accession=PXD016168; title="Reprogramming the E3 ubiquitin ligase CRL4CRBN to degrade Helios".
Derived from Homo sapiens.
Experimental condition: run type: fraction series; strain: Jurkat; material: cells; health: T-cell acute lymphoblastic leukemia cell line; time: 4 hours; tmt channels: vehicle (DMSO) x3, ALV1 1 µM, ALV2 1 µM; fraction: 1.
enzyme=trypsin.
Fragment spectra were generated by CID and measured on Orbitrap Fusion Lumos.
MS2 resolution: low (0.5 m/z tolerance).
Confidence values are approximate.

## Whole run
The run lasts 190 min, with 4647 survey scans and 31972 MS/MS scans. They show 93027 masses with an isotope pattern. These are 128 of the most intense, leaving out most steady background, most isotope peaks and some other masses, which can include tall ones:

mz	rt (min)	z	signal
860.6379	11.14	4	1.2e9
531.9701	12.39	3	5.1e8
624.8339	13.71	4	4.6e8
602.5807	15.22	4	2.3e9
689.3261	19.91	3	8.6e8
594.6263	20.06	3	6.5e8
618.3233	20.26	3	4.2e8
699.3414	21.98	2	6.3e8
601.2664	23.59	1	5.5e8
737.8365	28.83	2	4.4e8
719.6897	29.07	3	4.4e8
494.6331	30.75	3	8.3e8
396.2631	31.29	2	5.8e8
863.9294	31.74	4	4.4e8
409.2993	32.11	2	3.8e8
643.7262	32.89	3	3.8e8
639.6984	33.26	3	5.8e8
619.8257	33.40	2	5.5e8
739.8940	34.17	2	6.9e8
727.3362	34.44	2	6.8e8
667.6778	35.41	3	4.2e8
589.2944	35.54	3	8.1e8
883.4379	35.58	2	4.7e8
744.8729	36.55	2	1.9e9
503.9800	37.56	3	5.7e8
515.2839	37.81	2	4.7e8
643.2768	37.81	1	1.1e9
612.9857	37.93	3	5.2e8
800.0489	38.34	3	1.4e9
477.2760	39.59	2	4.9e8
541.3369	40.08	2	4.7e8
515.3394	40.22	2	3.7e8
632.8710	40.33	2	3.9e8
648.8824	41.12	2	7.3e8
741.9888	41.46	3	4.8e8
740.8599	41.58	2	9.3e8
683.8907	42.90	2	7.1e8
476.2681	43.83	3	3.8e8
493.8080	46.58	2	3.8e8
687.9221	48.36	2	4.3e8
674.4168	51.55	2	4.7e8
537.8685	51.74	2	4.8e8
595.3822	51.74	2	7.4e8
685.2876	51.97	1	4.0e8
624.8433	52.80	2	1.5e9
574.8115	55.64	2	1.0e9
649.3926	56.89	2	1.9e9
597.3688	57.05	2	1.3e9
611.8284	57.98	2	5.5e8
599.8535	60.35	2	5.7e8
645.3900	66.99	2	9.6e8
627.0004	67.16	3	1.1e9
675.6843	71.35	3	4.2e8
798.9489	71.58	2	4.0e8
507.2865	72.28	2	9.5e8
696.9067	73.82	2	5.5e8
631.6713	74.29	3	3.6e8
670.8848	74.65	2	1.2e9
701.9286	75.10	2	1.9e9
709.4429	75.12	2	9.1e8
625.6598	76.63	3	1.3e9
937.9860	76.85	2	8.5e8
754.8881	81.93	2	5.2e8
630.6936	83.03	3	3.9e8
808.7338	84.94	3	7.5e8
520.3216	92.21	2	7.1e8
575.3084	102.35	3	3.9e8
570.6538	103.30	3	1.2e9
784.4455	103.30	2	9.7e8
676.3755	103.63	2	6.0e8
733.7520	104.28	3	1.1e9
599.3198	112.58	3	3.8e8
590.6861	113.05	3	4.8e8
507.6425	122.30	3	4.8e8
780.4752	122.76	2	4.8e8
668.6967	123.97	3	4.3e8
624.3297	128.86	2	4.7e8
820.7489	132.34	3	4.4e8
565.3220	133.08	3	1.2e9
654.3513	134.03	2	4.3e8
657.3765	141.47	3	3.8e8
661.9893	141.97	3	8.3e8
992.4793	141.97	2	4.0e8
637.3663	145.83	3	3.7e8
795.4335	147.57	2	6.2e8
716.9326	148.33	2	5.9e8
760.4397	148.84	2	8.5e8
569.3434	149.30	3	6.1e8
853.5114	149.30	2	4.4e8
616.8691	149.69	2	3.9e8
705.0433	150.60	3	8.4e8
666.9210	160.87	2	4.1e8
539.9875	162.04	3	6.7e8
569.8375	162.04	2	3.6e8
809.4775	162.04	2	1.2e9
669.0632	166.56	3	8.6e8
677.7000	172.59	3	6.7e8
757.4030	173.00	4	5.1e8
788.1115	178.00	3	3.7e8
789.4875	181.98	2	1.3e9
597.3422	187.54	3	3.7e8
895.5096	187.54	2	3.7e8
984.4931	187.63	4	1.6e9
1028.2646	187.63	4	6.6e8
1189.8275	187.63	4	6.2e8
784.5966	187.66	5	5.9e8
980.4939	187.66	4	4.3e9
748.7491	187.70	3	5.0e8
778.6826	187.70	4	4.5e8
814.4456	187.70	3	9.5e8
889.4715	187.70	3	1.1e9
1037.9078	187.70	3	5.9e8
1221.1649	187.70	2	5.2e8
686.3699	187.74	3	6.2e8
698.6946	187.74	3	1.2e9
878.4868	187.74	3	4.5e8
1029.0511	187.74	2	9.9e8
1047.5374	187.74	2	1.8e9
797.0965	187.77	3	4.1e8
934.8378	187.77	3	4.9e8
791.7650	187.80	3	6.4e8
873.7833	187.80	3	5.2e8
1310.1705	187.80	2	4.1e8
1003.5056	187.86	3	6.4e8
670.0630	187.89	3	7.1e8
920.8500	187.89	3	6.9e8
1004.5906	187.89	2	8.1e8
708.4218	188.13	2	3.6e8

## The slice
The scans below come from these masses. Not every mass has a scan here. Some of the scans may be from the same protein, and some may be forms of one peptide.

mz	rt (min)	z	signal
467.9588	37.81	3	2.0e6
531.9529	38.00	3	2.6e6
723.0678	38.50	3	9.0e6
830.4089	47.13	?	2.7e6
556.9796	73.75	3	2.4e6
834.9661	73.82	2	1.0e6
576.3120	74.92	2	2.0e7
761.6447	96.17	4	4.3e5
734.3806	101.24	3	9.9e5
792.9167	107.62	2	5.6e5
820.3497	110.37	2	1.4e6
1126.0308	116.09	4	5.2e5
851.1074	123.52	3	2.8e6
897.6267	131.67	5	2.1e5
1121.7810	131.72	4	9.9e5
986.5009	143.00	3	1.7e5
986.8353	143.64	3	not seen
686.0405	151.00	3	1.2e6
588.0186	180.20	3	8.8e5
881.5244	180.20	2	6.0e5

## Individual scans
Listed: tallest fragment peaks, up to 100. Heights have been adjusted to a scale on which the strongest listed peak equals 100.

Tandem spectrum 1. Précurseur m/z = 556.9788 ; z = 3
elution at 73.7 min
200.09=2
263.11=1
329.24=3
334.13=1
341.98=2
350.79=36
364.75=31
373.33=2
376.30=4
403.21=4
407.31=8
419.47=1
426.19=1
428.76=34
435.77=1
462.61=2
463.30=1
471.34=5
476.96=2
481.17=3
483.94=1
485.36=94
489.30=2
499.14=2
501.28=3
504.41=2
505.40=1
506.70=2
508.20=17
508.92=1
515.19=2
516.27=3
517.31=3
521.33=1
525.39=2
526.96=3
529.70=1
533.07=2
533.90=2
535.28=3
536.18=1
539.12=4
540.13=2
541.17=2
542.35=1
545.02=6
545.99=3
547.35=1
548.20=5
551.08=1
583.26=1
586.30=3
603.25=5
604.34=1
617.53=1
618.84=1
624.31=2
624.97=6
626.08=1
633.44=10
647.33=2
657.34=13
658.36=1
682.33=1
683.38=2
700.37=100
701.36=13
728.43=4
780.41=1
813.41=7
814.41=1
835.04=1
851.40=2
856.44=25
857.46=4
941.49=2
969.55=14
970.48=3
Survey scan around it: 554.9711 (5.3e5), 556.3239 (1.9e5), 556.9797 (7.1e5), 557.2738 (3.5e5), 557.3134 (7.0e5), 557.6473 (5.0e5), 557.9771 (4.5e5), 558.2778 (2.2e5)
Peaks accounted for:
y_3+ +NNR: 403.21
y_4+ +L: 516.27
y_5+ +S: 603.25
y_6+ +P: 700.37
y_6++: 350.79
y_7+ +L: 813.41
y_7++: 407.31
y_8++ +Q: 471.34
b_1+ +(+229.16)-V: 329.24
b_5+: 657.34
b_6+ +A: 728.43
b_6++: 364.75
b_7+ +Q: 856.44
b_7++: 428.76
b_8+ +L: 969.55
b_8++: 485.36
b_11-H2O++: 624.97
y_5+ 13C: 604.34
b_5+ 13C: 658.36
y_6+ 13C: 701.36
y_7+ 13C: 814.41
b_7+ 13C: 857.46
b_8+ 13C: 970.48
Match: (+229.16)-VEGAAAQLPSLNNR (very high, 99%)
Source protein: Coiled-coil alpha-helical rod protein 1 (CCHCR1, Q8TD31)

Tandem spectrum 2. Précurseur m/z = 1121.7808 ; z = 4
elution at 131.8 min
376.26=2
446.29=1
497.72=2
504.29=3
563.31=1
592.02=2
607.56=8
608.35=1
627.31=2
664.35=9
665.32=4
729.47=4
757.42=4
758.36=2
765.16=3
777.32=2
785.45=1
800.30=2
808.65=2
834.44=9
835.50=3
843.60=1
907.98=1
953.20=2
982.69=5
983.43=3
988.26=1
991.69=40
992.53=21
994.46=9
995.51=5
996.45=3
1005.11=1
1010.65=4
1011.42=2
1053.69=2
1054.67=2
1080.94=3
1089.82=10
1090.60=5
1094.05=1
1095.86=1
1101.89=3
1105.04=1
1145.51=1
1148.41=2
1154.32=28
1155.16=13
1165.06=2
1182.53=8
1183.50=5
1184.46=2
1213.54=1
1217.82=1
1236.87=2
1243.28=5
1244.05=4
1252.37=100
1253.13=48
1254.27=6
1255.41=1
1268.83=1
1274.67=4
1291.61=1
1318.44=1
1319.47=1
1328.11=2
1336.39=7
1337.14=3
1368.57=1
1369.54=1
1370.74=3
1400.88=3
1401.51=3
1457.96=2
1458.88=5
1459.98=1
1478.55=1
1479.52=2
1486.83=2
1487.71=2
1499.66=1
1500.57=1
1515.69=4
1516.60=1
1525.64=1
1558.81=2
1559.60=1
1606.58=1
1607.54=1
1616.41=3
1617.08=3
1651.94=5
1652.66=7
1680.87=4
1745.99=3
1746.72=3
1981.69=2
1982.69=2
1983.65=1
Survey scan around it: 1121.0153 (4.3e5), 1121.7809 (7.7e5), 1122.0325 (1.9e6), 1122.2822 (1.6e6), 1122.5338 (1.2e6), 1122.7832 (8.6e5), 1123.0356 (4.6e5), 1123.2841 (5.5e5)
Peaks accounted for:
y_1+ +K(+229.16): 376.26
y_2+ +Q: 504.29
y_3+ +C(+57.02): 664.35
y_4+ +L: 777.32
y_5+ +G: 834.44
y_6+ +C(+57.02): 994.46
y_8+ +GM: 1182.53
y_17++: 991.69
y_19++ +PV: 1089.82
b_5+: 757.42
b_7++ +VK(+229.16): 607.56
b_9+ +PF: 1457.96
b_10++ +A: 765.16
b_14++: 1010.65
b_17++ +SEA: 1154.32
b_19++ +PV: 1252.37
b_21++ +PA: 1336.39
b_22++ +E: 1400.88
b_24++ +DG: 1486.83
b_25++ +G: 1515.69
b_26++ +S: 1558.81
b_27++ +D: 1616.41
b_28++ +A: 1651.94
b_30++ +GM: 1745.99
y_3+ 13C: 665.32
b_5+ 13C: 758.36
y_5+ 13C: 835.50
y_6+ 13C: 995.51
y_8+ 13C: 1183.50
Match: (+229.16)-SEPVDVK(+229.16)PFASC(+57.02)EDSEAPVPAEDGGSDAGMC(+57.02)GLC(+57.02)QK(+229.16) (very high, 99%)
Source protein: PAS domain-containing serine/threonine-protein kinase (PASK, Q96RG2)

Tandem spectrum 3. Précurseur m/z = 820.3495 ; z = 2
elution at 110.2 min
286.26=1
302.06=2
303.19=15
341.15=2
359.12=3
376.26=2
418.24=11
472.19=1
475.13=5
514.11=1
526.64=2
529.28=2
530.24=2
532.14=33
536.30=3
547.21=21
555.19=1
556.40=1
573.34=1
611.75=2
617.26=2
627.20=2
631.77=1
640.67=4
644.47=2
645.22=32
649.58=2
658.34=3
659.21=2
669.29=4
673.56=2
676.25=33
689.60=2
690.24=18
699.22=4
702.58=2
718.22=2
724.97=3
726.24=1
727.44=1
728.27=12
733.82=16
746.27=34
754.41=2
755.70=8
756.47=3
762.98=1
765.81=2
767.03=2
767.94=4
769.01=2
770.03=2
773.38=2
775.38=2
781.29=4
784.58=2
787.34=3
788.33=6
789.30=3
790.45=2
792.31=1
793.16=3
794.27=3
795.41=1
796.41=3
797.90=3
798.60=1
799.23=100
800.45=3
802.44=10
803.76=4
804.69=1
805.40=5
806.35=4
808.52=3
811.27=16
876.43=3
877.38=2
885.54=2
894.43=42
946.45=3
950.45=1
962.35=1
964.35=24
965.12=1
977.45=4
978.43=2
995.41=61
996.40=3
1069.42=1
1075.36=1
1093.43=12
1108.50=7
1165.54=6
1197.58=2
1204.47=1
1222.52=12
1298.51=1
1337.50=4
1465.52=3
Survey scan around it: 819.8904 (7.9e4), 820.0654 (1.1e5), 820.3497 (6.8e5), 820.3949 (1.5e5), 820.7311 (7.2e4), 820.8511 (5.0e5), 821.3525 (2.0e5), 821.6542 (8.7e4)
Peaks accounted for:
y_2+ +QR: 303.19
y_4+ +ED: 547.21
y_5+ +E: 676.25
y_7+ +AF: 894.43
y_8+ +T: 995.41
y_9+ +L: 1108.50
y_10+ +G: 1165.54
y_12++ +DG: 669.29
y_13++ +E: 733.82
b_4+: 475.13
b_5+ +G: 532.14
b_6+ +L: 645.22
b_7+ +T: 746.27
b_9+ +AF: 964.35
b_10+ +E: 1093.43
b_13+ +EDQ: 1465.52
y_5-H2O+: 658.34
y_6-H2O+: 805.40
y_7-H2O+: 876.43
y_8-H2O+: 977.45
b_6-H2O+: 627.20
b_7-H2O+: 728.27
b_8-H2O+: 799.23
b_9-H2O+: 946.45
a_6+: 617.26
y_3+ or b_3+: 418.24
y_11+ or b_11+: 1222.52
precursor-H2O++: 811.27
y_8+ 13C: 996.40
Match: (+42.01)-MEDGGLTAFEEDQR (very high, 99%)
Source protein: PAS domain-containing serine/threonine-protein kinase (PASK, Q96RG2)

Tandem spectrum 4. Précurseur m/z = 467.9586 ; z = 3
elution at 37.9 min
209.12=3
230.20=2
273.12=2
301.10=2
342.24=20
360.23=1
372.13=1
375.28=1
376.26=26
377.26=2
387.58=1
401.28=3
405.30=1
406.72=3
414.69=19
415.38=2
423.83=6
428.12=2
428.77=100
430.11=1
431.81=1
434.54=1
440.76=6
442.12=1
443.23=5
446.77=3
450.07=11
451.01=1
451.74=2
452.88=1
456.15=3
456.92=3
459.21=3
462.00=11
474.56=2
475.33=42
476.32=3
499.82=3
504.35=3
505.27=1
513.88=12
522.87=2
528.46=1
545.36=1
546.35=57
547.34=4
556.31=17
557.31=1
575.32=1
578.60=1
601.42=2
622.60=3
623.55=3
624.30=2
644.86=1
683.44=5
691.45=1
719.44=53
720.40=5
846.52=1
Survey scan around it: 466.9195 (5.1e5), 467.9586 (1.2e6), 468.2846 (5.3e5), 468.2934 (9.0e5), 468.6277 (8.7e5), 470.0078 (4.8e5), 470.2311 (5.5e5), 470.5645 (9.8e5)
Peaks accounted for:
y_1+ +K(+229.16): 376.26
y_2+ +V: 475.33
y_3+ +A: 546.35
y_4+ +H: 683.44
y_4++: 342.24
y_5++ +Y: 423.83
b_2+ +(+229.16)-NV: 443.23
b_3+ +I: 556.31
b_4+ +Y: 719.44
b_5++ +H: 428.77
b_7++ +AV: 513.88
y_5-H2O++: 414.69
precursor-H2O+++: 462.00
y_1+ 13C: 377.26
y_2+ 13C: 476.32
y_3+ 13C: 547.34
b_3+ 13C: 557.31
b_4+ 13C: 720.40
Match: (+229.16)-NVIYHAVK(+229.16) (very high, 99%)
Source protein: Lysine-specific demethylase 3A (KDM3A, Q9Y4C1)

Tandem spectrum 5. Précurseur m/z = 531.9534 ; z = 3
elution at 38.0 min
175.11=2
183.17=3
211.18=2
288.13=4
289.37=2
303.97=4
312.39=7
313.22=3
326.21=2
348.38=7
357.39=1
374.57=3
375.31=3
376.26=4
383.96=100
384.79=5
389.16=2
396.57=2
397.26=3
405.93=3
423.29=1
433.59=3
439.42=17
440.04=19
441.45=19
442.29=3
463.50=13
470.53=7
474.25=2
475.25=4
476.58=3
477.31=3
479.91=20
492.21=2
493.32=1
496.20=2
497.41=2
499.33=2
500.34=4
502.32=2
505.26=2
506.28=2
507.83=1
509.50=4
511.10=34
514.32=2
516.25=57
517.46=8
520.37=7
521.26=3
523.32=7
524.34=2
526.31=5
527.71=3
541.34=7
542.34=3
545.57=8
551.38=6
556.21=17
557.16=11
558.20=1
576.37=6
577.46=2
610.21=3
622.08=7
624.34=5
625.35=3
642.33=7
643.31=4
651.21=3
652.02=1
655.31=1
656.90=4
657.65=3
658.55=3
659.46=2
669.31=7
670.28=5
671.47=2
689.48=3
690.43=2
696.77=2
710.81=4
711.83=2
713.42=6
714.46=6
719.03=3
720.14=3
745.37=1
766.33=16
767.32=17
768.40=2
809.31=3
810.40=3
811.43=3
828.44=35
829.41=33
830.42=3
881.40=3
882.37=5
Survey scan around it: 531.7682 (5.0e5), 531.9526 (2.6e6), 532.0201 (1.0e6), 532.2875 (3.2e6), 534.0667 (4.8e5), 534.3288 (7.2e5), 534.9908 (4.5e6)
Peaks accounted for:
y_4+: 556.21
y_5+ +I: 669.31
y_6+ +P: 766.33
y_6++: 383.96
y_7+ +D: 881.40
y_7++: 441.45
b_3+ +(+229.16)-PLT: 541.34
b_4+ +T: 642.33
b_5+ +A: 713.42
b_6+ +D: 828.44
b_7++ +P: 463.50
b_3-H2O+: 523.32
b_4-H2O+: 624.34
b_8-H2O++: 511.10
b_3-H2O+ 13C: 524.34
b_3+ 13C: 542.34
Match: (+229.16)-PLTTADPIDEHR (very high, 99%)
Source protein: Kinesin-like protein KIF2A (KIF2A, O00139)

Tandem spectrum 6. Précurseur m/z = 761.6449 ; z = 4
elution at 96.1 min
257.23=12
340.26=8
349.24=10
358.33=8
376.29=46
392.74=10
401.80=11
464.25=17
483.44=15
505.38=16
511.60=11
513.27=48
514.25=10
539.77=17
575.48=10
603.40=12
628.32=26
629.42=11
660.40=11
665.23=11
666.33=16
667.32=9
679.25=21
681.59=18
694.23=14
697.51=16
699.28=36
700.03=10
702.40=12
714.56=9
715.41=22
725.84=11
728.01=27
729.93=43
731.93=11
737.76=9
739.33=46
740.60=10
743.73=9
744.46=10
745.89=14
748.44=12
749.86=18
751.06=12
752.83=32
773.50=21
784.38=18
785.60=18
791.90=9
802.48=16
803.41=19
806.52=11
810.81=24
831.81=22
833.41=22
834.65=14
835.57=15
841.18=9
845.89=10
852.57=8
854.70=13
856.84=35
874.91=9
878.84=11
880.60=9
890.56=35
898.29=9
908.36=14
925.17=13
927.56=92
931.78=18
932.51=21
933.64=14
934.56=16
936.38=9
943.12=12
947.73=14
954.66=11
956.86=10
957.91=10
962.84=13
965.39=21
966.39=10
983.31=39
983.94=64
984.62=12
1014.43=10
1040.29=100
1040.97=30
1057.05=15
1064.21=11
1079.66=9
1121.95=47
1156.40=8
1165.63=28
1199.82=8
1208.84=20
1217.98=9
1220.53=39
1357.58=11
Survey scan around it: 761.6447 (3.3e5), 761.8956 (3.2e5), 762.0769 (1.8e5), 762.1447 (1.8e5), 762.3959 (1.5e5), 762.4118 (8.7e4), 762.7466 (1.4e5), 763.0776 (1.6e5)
Peaks accounted for:
y_1+ +K(+229.16): 376.29
y_2+ +H: 513.27
y_3+ +N(+0.98): 628.32
y_4+ +S: 715.41
y_5+ +S: 802.48
y_5++: 401.80
y_6+ +Y: 965.39
y_14++: 947.73
b_6+: 833.41
b_7+ +V: 932.51
b_11++: 699.28
b_16++: 983.94
b_17++ +I: 1040.29
b_18++ +Y: 1121.95
b_20++ +SS: 1208.84
y_5-H2O+: 784.38
y_4++ or y_1-H2O+: 358.33
y_2+ 13C: 514.25
y_3+ 13C: 629.42
b_7+ 13C: 933.64
y_6+ 13C: 966.39
Match: (+229.16)-SLSTTNVFAC(+57.02)SDRPTVIYSSN(+0.98)HK(+229.16) (very high, 98%)
Source protein: DNA damage-binding protein 1 (DDB1, Q16531)

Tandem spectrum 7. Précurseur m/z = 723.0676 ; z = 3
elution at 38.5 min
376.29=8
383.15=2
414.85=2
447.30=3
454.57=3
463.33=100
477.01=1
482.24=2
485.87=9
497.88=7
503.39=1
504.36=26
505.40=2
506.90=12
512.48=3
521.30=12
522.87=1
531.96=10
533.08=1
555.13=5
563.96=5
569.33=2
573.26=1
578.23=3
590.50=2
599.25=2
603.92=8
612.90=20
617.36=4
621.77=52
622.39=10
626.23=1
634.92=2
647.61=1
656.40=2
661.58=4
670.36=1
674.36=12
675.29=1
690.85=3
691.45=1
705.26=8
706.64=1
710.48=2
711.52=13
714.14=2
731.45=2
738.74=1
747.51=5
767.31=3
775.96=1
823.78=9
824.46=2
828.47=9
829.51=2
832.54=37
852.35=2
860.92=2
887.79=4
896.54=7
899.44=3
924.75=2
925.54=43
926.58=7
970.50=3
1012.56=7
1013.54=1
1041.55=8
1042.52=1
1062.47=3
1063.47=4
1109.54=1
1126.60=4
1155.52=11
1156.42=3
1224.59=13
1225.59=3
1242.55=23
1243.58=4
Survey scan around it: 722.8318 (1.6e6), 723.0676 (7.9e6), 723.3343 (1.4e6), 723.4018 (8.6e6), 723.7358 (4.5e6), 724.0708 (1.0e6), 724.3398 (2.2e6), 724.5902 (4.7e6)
Peaks accounted for:
y_1+ +K(+229.16): 376.29
y_2+ +A: 447.30
y_3+ +G: 504.36
y_4+ +L: 617.36
y_6+ +PN: 828.47
y_6++: 414.85
y_7+ +P: 925.54
y_7++: 463.33
y_8+ +S: 1012.56
y_8++: 506.90
y_9+ +N: 1126.60
y_9++: 563.96
y_11++ +AA: 634.92
y_13++ +PQ: 747.51
b_4+: 674.36
b_6+ +PQ: 899.44
b_7+ +A: 970.50
b_7++: 485.87
b_8+ +A: 1041.55
b_8++: 521.30
b_9+ +N: 1155.52
b_9++: 578.23
b_10+ +S: 1242.55
b_10++: 621.77
b_14++: 832.54
b_15++ +G: 860.92
b_10-H2O+: 1224.59
b_10-H2O++: 612.90
y_3+ 13C: 505.40
b_4+ 13C: 675.29
y_6+ 13C: 829.51
y_7+ 13C: 926.58
y_8+ 13C: 1013.54
b_8+ 13C: 1042.52
b_9+ 13C: 1156.42
b_10+ 13C: 1243.58
Match: (+229.16)-QQSTPQAANSPPNLGAK(+229.16) (very high, 99%)
Source protein: Lysine-specific demethylase 3A (KDM3A, Q9Y4C1)

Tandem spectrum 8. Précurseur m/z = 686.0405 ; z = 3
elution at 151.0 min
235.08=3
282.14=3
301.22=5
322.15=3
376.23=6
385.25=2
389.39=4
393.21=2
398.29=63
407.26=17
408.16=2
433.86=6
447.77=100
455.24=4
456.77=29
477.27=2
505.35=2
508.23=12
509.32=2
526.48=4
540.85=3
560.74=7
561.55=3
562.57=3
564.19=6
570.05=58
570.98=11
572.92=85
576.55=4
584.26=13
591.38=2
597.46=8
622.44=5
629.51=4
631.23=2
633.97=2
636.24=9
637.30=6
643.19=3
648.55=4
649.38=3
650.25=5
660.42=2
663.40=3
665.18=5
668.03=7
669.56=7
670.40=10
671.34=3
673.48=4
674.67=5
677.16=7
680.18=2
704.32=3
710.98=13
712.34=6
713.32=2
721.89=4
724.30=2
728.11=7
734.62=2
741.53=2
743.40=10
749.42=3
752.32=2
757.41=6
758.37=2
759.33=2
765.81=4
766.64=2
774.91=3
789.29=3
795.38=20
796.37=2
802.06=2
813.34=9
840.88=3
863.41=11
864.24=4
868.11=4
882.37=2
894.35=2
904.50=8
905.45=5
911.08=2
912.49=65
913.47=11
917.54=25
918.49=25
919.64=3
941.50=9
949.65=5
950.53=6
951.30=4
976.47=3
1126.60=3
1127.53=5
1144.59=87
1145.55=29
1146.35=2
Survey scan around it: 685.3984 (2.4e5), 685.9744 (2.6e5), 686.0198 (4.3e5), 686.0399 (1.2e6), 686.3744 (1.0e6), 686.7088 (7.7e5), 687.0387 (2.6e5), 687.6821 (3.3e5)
Peaks accounted for:
y_2+ +FR: 322.15
y_3+ +A: 393.21
y_4+ +N(+0.98): 508.23
y_5+ +Q: 636.24
y_6+ +L: 749.42
y_7+ +N: 863.41
y_8+ +L: 976.47
y_10+ +PA: 1144.59
y_10++: 572.92
y_11++ +V: 622.44
b_1+ +(+229.16)-A: 301.22
b_2+ +P: 398.29
b_3+ +G: 455.24
b_4+ +E: 584.26
b_5+ +Q: 712.34
b_6+ +T: 813.34
b_6++: 407.26
b_7+ +V: 912.49
b_7++: 456.77
b_10++ +PAL: 597.46
b_12++ +NL: 710.98
b_13++ +Q: 774.91
b_16++ +N(+0.98)AF: 941.50
b_6-H2O+: 795.38
y_4+ 13C: 509.32
b_5+ 13C: 713.32
y_7+ 13C: 864.24
b_7+ 13C: 913.47
y_10+ 13C: 1145.55
Match: (+229.16)-APGEQTVPALNLQN(+0.98)AFR (very high, 98%)
Source protein: FACT complex subunit SPT16 (SUPT16H, Q9Y5B9)

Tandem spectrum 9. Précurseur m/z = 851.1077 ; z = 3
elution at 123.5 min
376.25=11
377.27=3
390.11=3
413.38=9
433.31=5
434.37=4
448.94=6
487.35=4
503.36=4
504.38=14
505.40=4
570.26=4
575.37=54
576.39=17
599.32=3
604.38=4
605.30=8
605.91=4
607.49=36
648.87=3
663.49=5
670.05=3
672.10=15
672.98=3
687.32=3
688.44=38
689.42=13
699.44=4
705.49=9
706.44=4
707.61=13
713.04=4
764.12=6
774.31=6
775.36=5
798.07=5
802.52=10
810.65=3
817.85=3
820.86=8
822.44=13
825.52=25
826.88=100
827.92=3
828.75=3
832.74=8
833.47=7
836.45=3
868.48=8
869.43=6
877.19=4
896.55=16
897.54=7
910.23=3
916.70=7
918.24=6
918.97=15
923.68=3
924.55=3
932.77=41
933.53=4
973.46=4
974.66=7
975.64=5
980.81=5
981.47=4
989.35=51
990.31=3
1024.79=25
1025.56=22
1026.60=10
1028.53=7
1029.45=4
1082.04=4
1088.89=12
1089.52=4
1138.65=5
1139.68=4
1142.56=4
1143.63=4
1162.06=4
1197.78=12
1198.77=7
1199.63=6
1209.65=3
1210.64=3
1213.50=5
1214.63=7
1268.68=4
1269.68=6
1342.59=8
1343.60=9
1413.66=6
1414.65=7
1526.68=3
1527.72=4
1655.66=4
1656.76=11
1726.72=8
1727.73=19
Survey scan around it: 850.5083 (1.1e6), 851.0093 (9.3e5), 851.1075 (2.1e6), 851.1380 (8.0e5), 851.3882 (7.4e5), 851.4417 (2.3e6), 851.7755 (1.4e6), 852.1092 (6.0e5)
Peaks accounted for:
y_1+ +K(+229.16): 376.25
y_2+ +Q: 504.38
y_3+ +A: 575.37
y_4+ +L: 688.44
y_5+ +H: 825.52
y_5++: 413.38
y_6+ +A: 896.55
y_8+ +LE: 1138.65
y_9+ +A: 1209.65
y_10++ +E: 670.05
y_15++: 974.66
b_1+ +(+229.16)-C(+57.02): 390.11
b_2+ +L: 503.36
b_3+ +T: 604.38
b_5+ +TY: 868.48
b_6+ +C(+57.02): 1028.53
b_7+ +N: 1142.56
b_8+ +A: 1213.50
b_8++: 607.49
b_9+ +E: 1342.59
b_9++: 672.10
b_10+ +A: 1413.66
b_10++: 707.61
b_11+ +L: 1526.68
b_12+ +E: 1655.66
b_13+ +A: 1726.72
b_14++ +H: 932.77
b_15++ +L: 989.35
b_17++ +AQ: 1088.89
y_2-NH3+: 487.35
y_11++ or b_4+: 705.49
b_16++ or y_16++: 1024.79
y_1+ 13C: 377.27
y_2+ 13C: 505.40
y_4+ 13C: 689.42
y_6+ 13C: 897.54
b_6+ 13C: 1029.45
y_8+ 13C: 1139.68
b_10+ 13C: 1414.65
Match: (+229.16)-C(+57.02)LTTYC(+57.02)NAEALEAHLAQK(+229.16) (very high, 99%)
Source protein: Zinc finger protein 654 (ZNF654, Q8IZM8)

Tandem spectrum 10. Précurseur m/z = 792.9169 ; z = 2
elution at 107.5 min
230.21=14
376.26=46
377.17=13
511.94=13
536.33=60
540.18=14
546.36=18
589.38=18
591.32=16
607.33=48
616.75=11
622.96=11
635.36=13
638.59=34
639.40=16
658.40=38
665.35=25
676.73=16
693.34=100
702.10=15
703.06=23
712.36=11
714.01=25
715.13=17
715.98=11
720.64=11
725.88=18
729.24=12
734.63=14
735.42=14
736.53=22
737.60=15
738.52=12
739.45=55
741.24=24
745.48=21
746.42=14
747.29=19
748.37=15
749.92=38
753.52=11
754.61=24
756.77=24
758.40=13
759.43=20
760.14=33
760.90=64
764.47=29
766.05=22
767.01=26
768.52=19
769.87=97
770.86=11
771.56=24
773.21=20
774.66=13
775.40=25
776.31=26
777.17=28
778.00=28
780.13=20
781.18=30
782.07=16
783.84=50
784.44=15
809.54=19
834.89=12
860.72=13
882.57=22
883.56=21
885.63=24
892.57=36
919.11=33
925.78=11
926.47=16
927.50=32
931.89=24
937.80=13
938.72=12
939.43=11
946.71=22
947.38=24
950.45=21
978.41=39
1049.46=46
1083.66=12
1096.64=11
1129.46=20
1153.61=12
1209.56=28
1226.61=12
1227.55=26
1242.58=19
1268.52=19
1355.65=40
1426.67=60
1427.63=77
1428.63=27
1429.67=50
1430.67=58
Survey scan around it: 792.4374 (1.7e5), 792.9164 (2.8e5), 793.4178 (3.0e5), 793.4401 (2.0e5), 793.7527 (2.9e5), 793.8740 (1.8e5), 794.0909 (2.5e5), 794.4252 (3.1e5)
Peaks accounted for:
y_1+ +K(+229.16): 376.26
y_2+ +C(+57.02): 536.33
y_3+ +A: 607.33
y_5+ +VW: 892.57
y_7+ +GF: 1096.64
y_8+ +G: 1153.61
y_9+ +S(+27.99): 1268.52
b_4+: 546.36
b_5+ +F: 693.34
b_7+ +VW: 978.41
b_8+ +A: 1049.46
b_9+ +C(+57.02): 1209.56
y_4-H2O+: 775.40
a_5+: 665.35
precursor-H2O++: 783.84
y_1+ 13C: 377.17
Match: (+229.16)-SS(+27.99)GGFVWAC(+57.02)K(+229.16) (moderate, 75%); else (+229.16)-S(+27.99)SGGFVWAC(+57.02)K(+229.16) (very low, 15%)
The site of the modification is ambiguous.
Source protein: Isocitrate dehydrogenase [NADP], mitochondrial (IDH2, P48735)

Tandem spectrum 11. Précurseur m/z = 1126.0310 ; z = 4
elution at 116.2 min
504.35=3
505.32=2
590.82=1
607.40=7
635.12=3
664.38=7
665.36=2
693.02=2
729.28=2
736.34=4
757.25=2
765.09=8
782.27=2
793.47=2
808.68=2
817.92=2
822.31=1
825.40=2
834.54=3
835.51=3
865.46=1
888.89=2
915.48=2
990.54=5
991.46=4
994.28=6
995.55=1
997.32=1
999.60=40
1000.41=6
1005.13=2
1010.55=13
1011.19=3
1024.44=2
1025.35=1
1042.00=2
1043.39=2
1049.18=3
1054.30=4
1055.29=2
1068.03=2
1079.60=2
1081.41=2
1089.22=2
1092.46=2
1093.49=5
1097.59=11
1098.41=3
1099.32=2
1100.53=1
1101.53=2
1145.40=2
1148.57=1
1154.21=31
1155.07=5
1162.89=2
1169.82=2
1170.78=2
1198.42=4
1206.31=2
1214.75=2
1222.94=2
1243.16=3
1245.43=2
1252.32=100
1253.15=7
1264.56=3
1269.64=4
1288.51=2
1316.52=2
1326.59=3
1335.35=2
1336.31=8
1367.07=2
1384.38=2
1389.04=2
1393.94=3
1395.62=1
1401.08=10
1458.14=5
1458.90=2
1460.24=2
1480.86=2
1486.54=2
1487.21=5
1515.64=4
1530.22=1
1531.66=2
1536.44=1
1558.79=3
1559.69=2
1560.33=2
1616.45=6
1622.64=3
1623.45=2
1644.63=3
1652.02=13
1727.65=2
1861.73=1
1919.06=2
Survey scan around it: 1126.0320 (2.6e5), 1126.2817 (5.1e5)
Peaks accounted for:
y_2+ +QK(+229.16): 504.35
y_3+ +C(+57.02): 664.38
y_5+ +GL: 834.54
y_8+ +GM(+15.99)C(+57.02): 1198.42
y_9+ +A: 1269.64
y_10++ +D: 693.02
y_11++ +S: 736.34
y_13++ +GG: 793.47
y_17++: 999.60
y_18++ +V: 1049.18
y_19++ +P: 1097.59
b_5+: 757.25
b_7++ +VK(+229.16): 607.40
b_11++: 808.68
b_14++ +C(+57.02)ED: 1010.55
b_17++ +SEA: 1154.21
b_19++ +PV: 1252.32
b_21++ +PA: 1336.31
b_22++ +E: 1401.08
b_26++: 1558.79
b_27++ +D: 1616.45
b_28++ +A: 1652.02
y_3+ 13C: 665.36
Match: (+229.16)-SEPVDVK(+229.16)PFASC(+57.02)EDSEAPVPAEDGGSDAGM(+15.99)C(+57.02)GLC(+57.02)QK(+229.16) picked at isotope +1 (very high, 99%)
Source protein: PAS domain-containing serine/threonine-protein kinase (PASK, Q96RG2)

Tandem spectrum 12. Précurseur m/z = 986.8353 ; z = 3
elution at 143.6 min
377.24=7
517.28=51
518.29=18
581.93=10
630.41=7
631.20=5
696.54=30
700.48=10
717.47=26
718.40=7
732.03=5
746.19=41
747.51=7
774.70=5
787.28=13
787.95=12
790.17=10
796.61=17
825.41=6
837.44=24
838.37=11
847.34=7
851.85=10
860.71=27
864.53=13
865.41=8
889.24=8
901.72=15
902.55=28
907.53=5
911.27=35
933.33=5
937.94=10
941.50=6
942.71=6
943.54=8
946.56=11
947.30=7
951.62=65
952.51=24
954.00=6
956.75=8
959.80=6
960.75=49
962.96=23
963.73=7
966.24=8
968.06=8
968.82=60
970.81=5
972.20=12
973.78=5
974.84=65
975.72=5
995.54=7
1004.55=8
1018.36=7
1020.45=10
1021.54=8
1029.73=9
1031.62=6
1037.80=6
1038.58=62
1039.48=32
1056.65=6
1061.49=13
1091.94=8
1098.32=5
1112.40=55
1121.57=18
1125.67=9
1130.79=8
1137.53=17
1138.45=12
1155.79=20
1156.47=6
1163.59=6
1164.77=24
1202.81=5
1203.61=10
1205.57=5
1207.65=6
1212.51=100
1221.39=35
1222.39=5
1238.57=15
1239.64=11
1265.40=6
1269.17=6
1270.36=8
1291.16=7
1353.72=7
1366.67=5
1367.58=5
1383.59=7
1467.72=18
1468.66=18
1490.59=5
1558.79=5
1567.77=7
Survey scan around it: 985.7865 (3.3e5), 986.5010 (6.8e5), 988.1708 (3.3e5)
Peaks accounted for:
y_5+: 517.28
y_6+ +L: 630.41
y_7+ +S: 717.47
y_8+ +F: 864.53
y_9+ +S: 951.62
y_10+ +S: 1038.58
y_11+ +V: 1137.53
y_12+ +T: 1238.57
y_13+ +Q: 1366.67
y_14+ +T: 1467.72
y_18++: 962.96
y_20++ +PV: 1061.49
y_24++: 1291.16
b_1+ +(+229.16)-F: 377.24
b_4+ +PPE: 700.48
b_5+ +H: 837.44
b_8++ +PVE: 581.93
b_10++ +ND: 696.54
b_11++ +V: 746.19
b_13++ +TQ: 860.71
b_14++ +T: 911.27
b_15++ +V: 960.75
b_19++: 1164.77
b_20++ +L: 1221.39
y_10-H2O+: 1020.45
y_18-H2O++: 954.00
b_19-H2O++: 1155.79
b_12++ or y_22+++: 796.61
y_5+ 13C: 518.29
y_7+ 13C: 718.40
b_5+ 13C: 838.37
y_8+ 13C: 865.41
y_9+ 13C: 952.51
y_10+ 13C: 1039.48
y_11+ 13C: 1138.45
y_12+ 13C: 1239.64
y_13+ 13C: 1367.58
y_14+ 13C: 1468.66
Match: (+229.16)-FPPEHPVENDVTQTVSSFSLPASSR picked at isotope +1 (high, 95%)
Source protein: Cilia- and flagella-associated protein 97 (CFAP97, Q9P2B7)

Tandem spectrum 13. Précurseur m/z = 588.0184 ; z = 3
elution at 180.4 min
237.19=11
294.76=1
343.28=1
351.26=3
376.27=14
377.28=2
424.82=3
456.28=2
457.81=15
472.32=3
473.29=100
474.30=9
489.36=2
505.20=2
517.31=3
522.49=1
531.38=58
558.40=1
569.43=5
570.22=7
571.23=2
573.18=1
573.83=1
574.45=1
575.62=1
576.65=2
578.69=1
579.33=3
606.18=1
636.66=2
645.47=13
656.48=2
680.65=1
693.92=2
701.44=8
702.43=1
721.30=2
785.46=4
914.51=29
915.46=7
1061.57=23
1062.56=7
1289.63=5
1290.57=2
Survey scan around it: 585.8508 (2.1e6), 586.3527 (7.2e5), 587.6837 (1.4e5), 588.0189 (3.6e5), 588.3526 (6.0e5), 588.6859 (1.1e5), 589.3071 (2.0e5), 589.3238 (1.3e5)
Peaks accounted for:
y_1+ +K(+229.16): 376.27
y_2+ +P: 473.29
y_2++: 237.19
y_4+ +ID: 701.44
y_4++: 351.26
y_5++ +F: 424.82
b_3+ +(+229.16)-IIL: 569.43
b_5+ +SE: 785.46
b_6+ +E: 914.51
b_6++: 457.81
b_7+ +F: 1061.57
b_7++: 531.38
b_9++ +ID: 645.47
b_10++ +P: 693.92
y_3-H2O+: 570.22
y_1+ 13C: 377.28
y_2+ 13C: 474.30
y_3-H2O+ 13C: 571.23
y_4+ 13C: 702.43
b_6+ 13C: 915.46
b_7+ 13C: 1062.56
Match: (+229.16)-IILSEEFIDPK(+229.16) (very high, 99%)
Source protein: Vang-like protein 1 (VANGL1, Q8TAA9)

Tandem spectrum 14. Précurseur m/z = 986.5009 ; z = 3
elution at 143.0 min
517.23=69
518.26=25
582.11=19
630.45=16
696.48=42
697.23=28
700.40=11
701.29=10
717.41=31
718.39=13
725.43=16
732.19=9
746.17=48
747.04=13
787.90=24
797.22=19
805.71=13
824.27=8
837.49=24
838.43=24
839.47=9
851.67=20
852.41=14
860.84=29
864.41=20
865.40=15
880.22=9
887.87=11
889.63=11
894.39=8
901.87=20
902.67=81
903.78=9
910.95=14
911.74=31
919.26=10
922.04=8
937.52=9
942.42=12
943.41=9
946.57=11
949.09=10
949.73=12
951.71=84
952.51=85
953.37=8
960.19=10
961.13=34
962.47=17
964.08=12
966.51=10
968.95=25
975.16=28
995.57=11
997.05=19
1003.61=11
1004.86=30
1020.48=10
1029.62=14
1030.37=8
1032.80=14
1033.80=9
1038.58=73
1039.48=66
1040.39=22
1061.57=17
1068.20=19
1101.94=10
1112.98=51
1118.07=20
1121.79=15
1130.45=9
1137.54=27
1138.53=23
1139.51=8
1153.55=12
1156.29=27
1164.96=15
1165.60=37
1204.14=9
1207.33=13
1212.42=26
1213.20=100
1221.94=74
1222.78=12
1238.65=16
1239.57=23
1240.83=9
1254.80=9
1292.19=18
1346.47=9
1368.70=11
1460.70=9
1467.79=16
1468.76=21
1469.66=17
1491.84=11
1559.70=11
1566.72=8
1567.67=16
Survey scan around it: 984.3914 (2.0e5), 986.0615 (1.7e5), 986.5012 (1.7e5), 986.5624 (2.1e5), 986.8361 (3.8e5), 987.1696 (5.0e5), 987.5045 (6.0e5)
Peaks accounted for:
y_5+: 517.23
y_6+ +L: 630.45
y_7+ +S: 717.41
y_8+ +F: 864.41
y_9+ +S: 951.71
y_10+ +S: 1038.58
y_11+ +V: 1137.54
y_12+ +T: 1238.65
y_14+ +TQ: 1467.79
y_15+ +V: 1566.72
b_4+: 700.40
b_5+ +H: 837.49
b_8++ +PVE: 582.11
b_10++ +ND: 696.48
b_11++ +V: 746.17
b_14++ +TQT: 910.95
y_5+ 13C: 518.26
y_7+ 13C: 718.39
y_11+ 13C: 1138.53
Match: (+229.16)-FPPEHPVENDVTQTVSSFSLPASSR (very high, 99%)
Source protein: Cilia- and flagella-associated protein 97 (CFAP97, Q9P2B7)

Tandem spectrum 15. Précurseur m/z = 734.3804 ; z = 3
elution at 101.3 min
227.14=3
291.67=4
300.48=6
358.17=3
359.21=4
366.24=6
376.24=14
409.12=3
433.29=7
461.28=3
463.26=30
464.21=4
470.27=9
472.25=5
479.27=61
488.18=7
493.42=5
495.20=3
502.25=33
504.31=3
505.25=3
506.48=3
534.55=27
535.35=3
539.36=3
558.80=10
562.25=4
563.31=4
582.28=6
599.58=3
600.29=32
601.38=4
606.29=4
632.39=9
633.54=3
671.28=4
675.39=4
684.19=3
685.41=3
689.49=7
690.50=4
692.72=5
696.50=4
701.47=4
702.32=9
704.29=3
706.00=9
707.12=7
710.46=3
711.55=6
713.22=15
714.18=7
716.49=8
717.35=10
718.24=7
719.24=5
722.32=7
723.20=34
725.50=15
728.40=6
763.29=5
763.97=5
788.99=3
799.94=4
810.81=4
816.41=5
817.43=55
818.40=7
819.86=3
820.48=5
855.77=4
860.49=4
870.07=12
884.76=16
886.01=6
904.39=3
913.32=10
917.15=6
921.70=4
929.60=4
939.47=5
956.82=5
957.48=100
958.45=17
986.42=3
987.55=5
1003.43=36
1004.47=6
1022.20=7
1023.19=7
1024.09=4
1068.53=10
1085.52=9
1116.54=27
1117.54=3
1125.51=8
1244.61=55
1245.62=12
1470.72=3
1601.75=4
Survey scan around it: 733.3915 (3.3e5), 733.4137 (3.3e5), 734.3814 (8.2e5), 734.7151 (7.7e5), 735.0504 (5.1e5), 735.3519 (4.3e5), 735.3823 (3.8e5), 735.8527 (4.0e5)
Peaks accounted for:
y_1+ +K(+229.16): 376.24
y_2+ +S: 463.26
y_3+ +H: 600.29
y_5+ +EM: 860.49
y_6+ +P: 957.48
y_6++: 479.27
y_7+ +Q: 1085.52
b_2+ +(+229.16)-EL: 472.25
b_3+ +C(+57.02): 632.39
b_5+ +GQ: 817.43
b_6+ +W: 1003.43
b_6++: 502.25
b_7+ +L: 1116.54
b_7++: 558.80
b_8+ +Q: 1244.61
b_10+ +PE: 1470.72
b_11+ +M: 1601.75
b_12++ +H: 870.07
b_13++ +S: 913.32
y_3-H2O+: 582.28
y_6-H2O+: 939.47
y_7-NH3+: 1068.53
b_6-NH3+: 986.42
y_2+ 13C: 464.21
y_3+ 13C: 601.38
b_3+ 13C: 633.54
b_5+ 13C: 818.40
y_6+ 13C: 958.45
b_6+ 13C: 1004.47
b_7+ 13C: 1117.54
b_8+ 13C: 1245.62
Match: (+229.16)-ELC(+57.02)GQWLQPEMHSK(+229.16) (very high, 99%)
Source protein: Zinc finger protein with KRAB and SCAN domains 4 (ZKSCAN4, Q969J2)

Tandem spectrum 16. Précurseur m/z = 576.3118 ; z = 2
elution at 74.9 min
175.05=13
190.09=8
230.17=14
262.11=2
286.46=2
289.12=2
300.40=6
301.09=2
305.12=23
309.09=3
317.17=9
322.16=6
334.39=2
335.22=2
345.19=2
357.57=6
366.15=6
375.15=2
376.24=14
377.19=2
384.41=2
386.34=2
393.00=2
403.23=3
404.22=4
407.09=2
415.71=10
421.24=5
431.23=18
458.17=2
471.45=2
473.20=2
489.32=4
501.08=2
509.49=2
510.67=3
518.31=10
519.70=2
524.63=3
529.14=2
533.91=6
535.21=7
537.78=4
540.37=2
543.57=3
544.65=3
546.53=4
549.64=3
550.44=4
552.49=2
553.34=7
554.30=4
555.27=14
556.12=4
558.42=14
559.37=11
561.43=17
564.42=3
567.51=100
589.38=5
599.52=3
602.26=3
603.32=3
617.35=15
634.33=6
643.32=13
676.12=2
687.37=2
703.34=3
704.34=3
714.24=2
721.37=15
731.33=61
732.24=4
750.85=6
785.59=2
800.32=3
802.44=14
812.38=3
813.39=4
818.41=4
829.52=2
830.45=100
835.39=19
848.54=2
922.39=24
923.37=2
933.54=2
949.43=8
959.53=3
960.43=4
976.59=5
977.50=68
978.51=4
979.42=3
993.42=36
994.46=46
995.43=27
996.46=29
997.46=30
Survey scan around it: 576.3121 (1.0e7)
Peaks accounted for:
y_1+ +R: 175.05
y_2+ +F: 322.16
y_3+ +V: 421.24
y_4+ +N: 535.21
y_5+ +W: 721.37
y_6+ +N: 835.39
b_1+ +(+229.16)-S: 317.17
b_2+ +N: 431.23
b_3+ +W: 617.35
b_4+ +N: 731.33
b_5+ +V: 830.45
b_6+ +F: 977.50
y_2-NH3+: 305.12
y_3-NH3+: 404.22
y_4-NH3+: 518.31
y_6-NH3+: 818.41
b_5-H2O+: 812.38
b_5-NH3+: 813.39
b_6-H2O+: 959.53
b_6-NH3+: 960.43
a_1+: 289.12
a_3+: 589.38
a_5+: 802.44
precursor-H2O++: 567.51
b_4+ 13C: 732.24
b_6+ 13C: 978.51
Match: (+229.16)-SNWNVFR (very high, 99%)
Source protein: Lysine-specific demethylase 3A (KDM3A, Q9Y4C1)

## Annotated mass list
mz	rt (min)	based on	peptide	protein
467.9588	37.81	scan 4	(+229.16)-NVIYHAVK(+229.16)	KDM3A
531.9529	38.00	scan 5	(+229.16)-PLTTADPIDEHR	KIF2A
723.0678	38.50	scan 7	(+229.16)-QQSTPQAANSPPNLGAK(+229.16)	KDM3A
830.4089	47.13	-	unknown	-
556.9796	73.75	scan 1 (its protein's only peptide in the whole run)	(+229.16)-VEGAAAQLPSLNNR	CCHCR1 (rests on one peptide)
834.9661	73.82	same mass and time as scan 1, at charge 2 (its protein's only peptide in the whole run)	(+229.16)-VEGAAAQLPSLNNR	CCHCR1 (rests on one peptide)
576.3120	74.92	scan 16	(+229.16)-SNWNVFR	KDM3A
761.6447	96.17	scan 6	(+229.16)-SLSTTNVFAC(+57.02)SDRPTVIYSSN(+0.98)HK(+229.16)	DDB1
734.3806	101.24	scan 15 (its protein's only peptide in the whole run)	(+229.16)-ELC(+57.02)GQWLQPEMHSK(+229.16)	ZKSCAN4 (rests on one peptide)
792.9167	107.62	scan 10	(+229.16)-SS(+27.99)GGFVWAC(+57.02)K(+229.16) (site uncertain)	IDH2
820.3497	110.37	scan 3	(+42.01)-MEDGGLTAFEEDQR	PASK
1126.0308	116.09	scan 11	(+229.16)-SEPVDVK(+229.16)PFASC(+57.02)EDSEAPVPAEDGGSDAGM(+15.99)C(+57.02)GLC(+57.02)QK(+229.16) picked at isotope +1	PASK
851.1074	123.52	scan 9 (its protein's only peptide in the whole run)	(+229.16)-C(+57.02)LTTYC(+57.02)NAEALEAHLAQK(+229.16)	ZNF654 (rests on one peptide)
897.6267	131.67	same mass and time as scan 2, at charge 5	(+229.16)-SEPVDVK(+229.16)PFASC(+57.02)EDSEAPVPAEDGGSDAGMC(+57.02)GLC(+57.02)QK(+229.16)	PASK
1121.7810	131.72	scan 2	(+229.16)-SEPVDVK(+229.16)PFASC(+57.02)EDSEAPVPAEDGGSDAGMC(+57.02)GLC(+57.02)QK(+229.16)	PASK
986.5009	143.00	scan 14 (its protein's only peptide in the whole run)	(+229.16)-FPPEHPVENDVTQTVSSFSLPASSR	CFAP97 (rests on one peptide)
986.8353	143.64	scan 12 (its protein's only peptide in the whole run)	(+229.16)-FPPEHPVENDVTQTVSSFSLPASSR picked at isotope +1	CFAP97 (rests on one peptide)
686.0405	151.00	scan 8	(+229.16)-APGEQTVPALNLQN(+0.98)AFR	SUPT16H
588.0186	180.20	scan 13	(+229.16)-IILSEEFIDPK(+229.16)	VANGL1
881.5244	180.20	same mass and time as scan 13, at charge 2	(+229.16)-IILSEEFIDPK(+229.16)	VANGL1

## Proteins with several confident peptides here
- Scans 2, 3 and 11: 2 peptides of PAS domain-containing serine/threonine-protein kinase (PASK, Q96RG2). These scans cover residues 1-14 and 535-570 of its 1323 residues.
- Scans 4, 7 and 16: 3 peptides of Lysine-specific demethylase 3A (KDM3A, Q9Y4C1). These scans cover residues 316-332, 961-967 and 1298-1305 of its 1321 residues.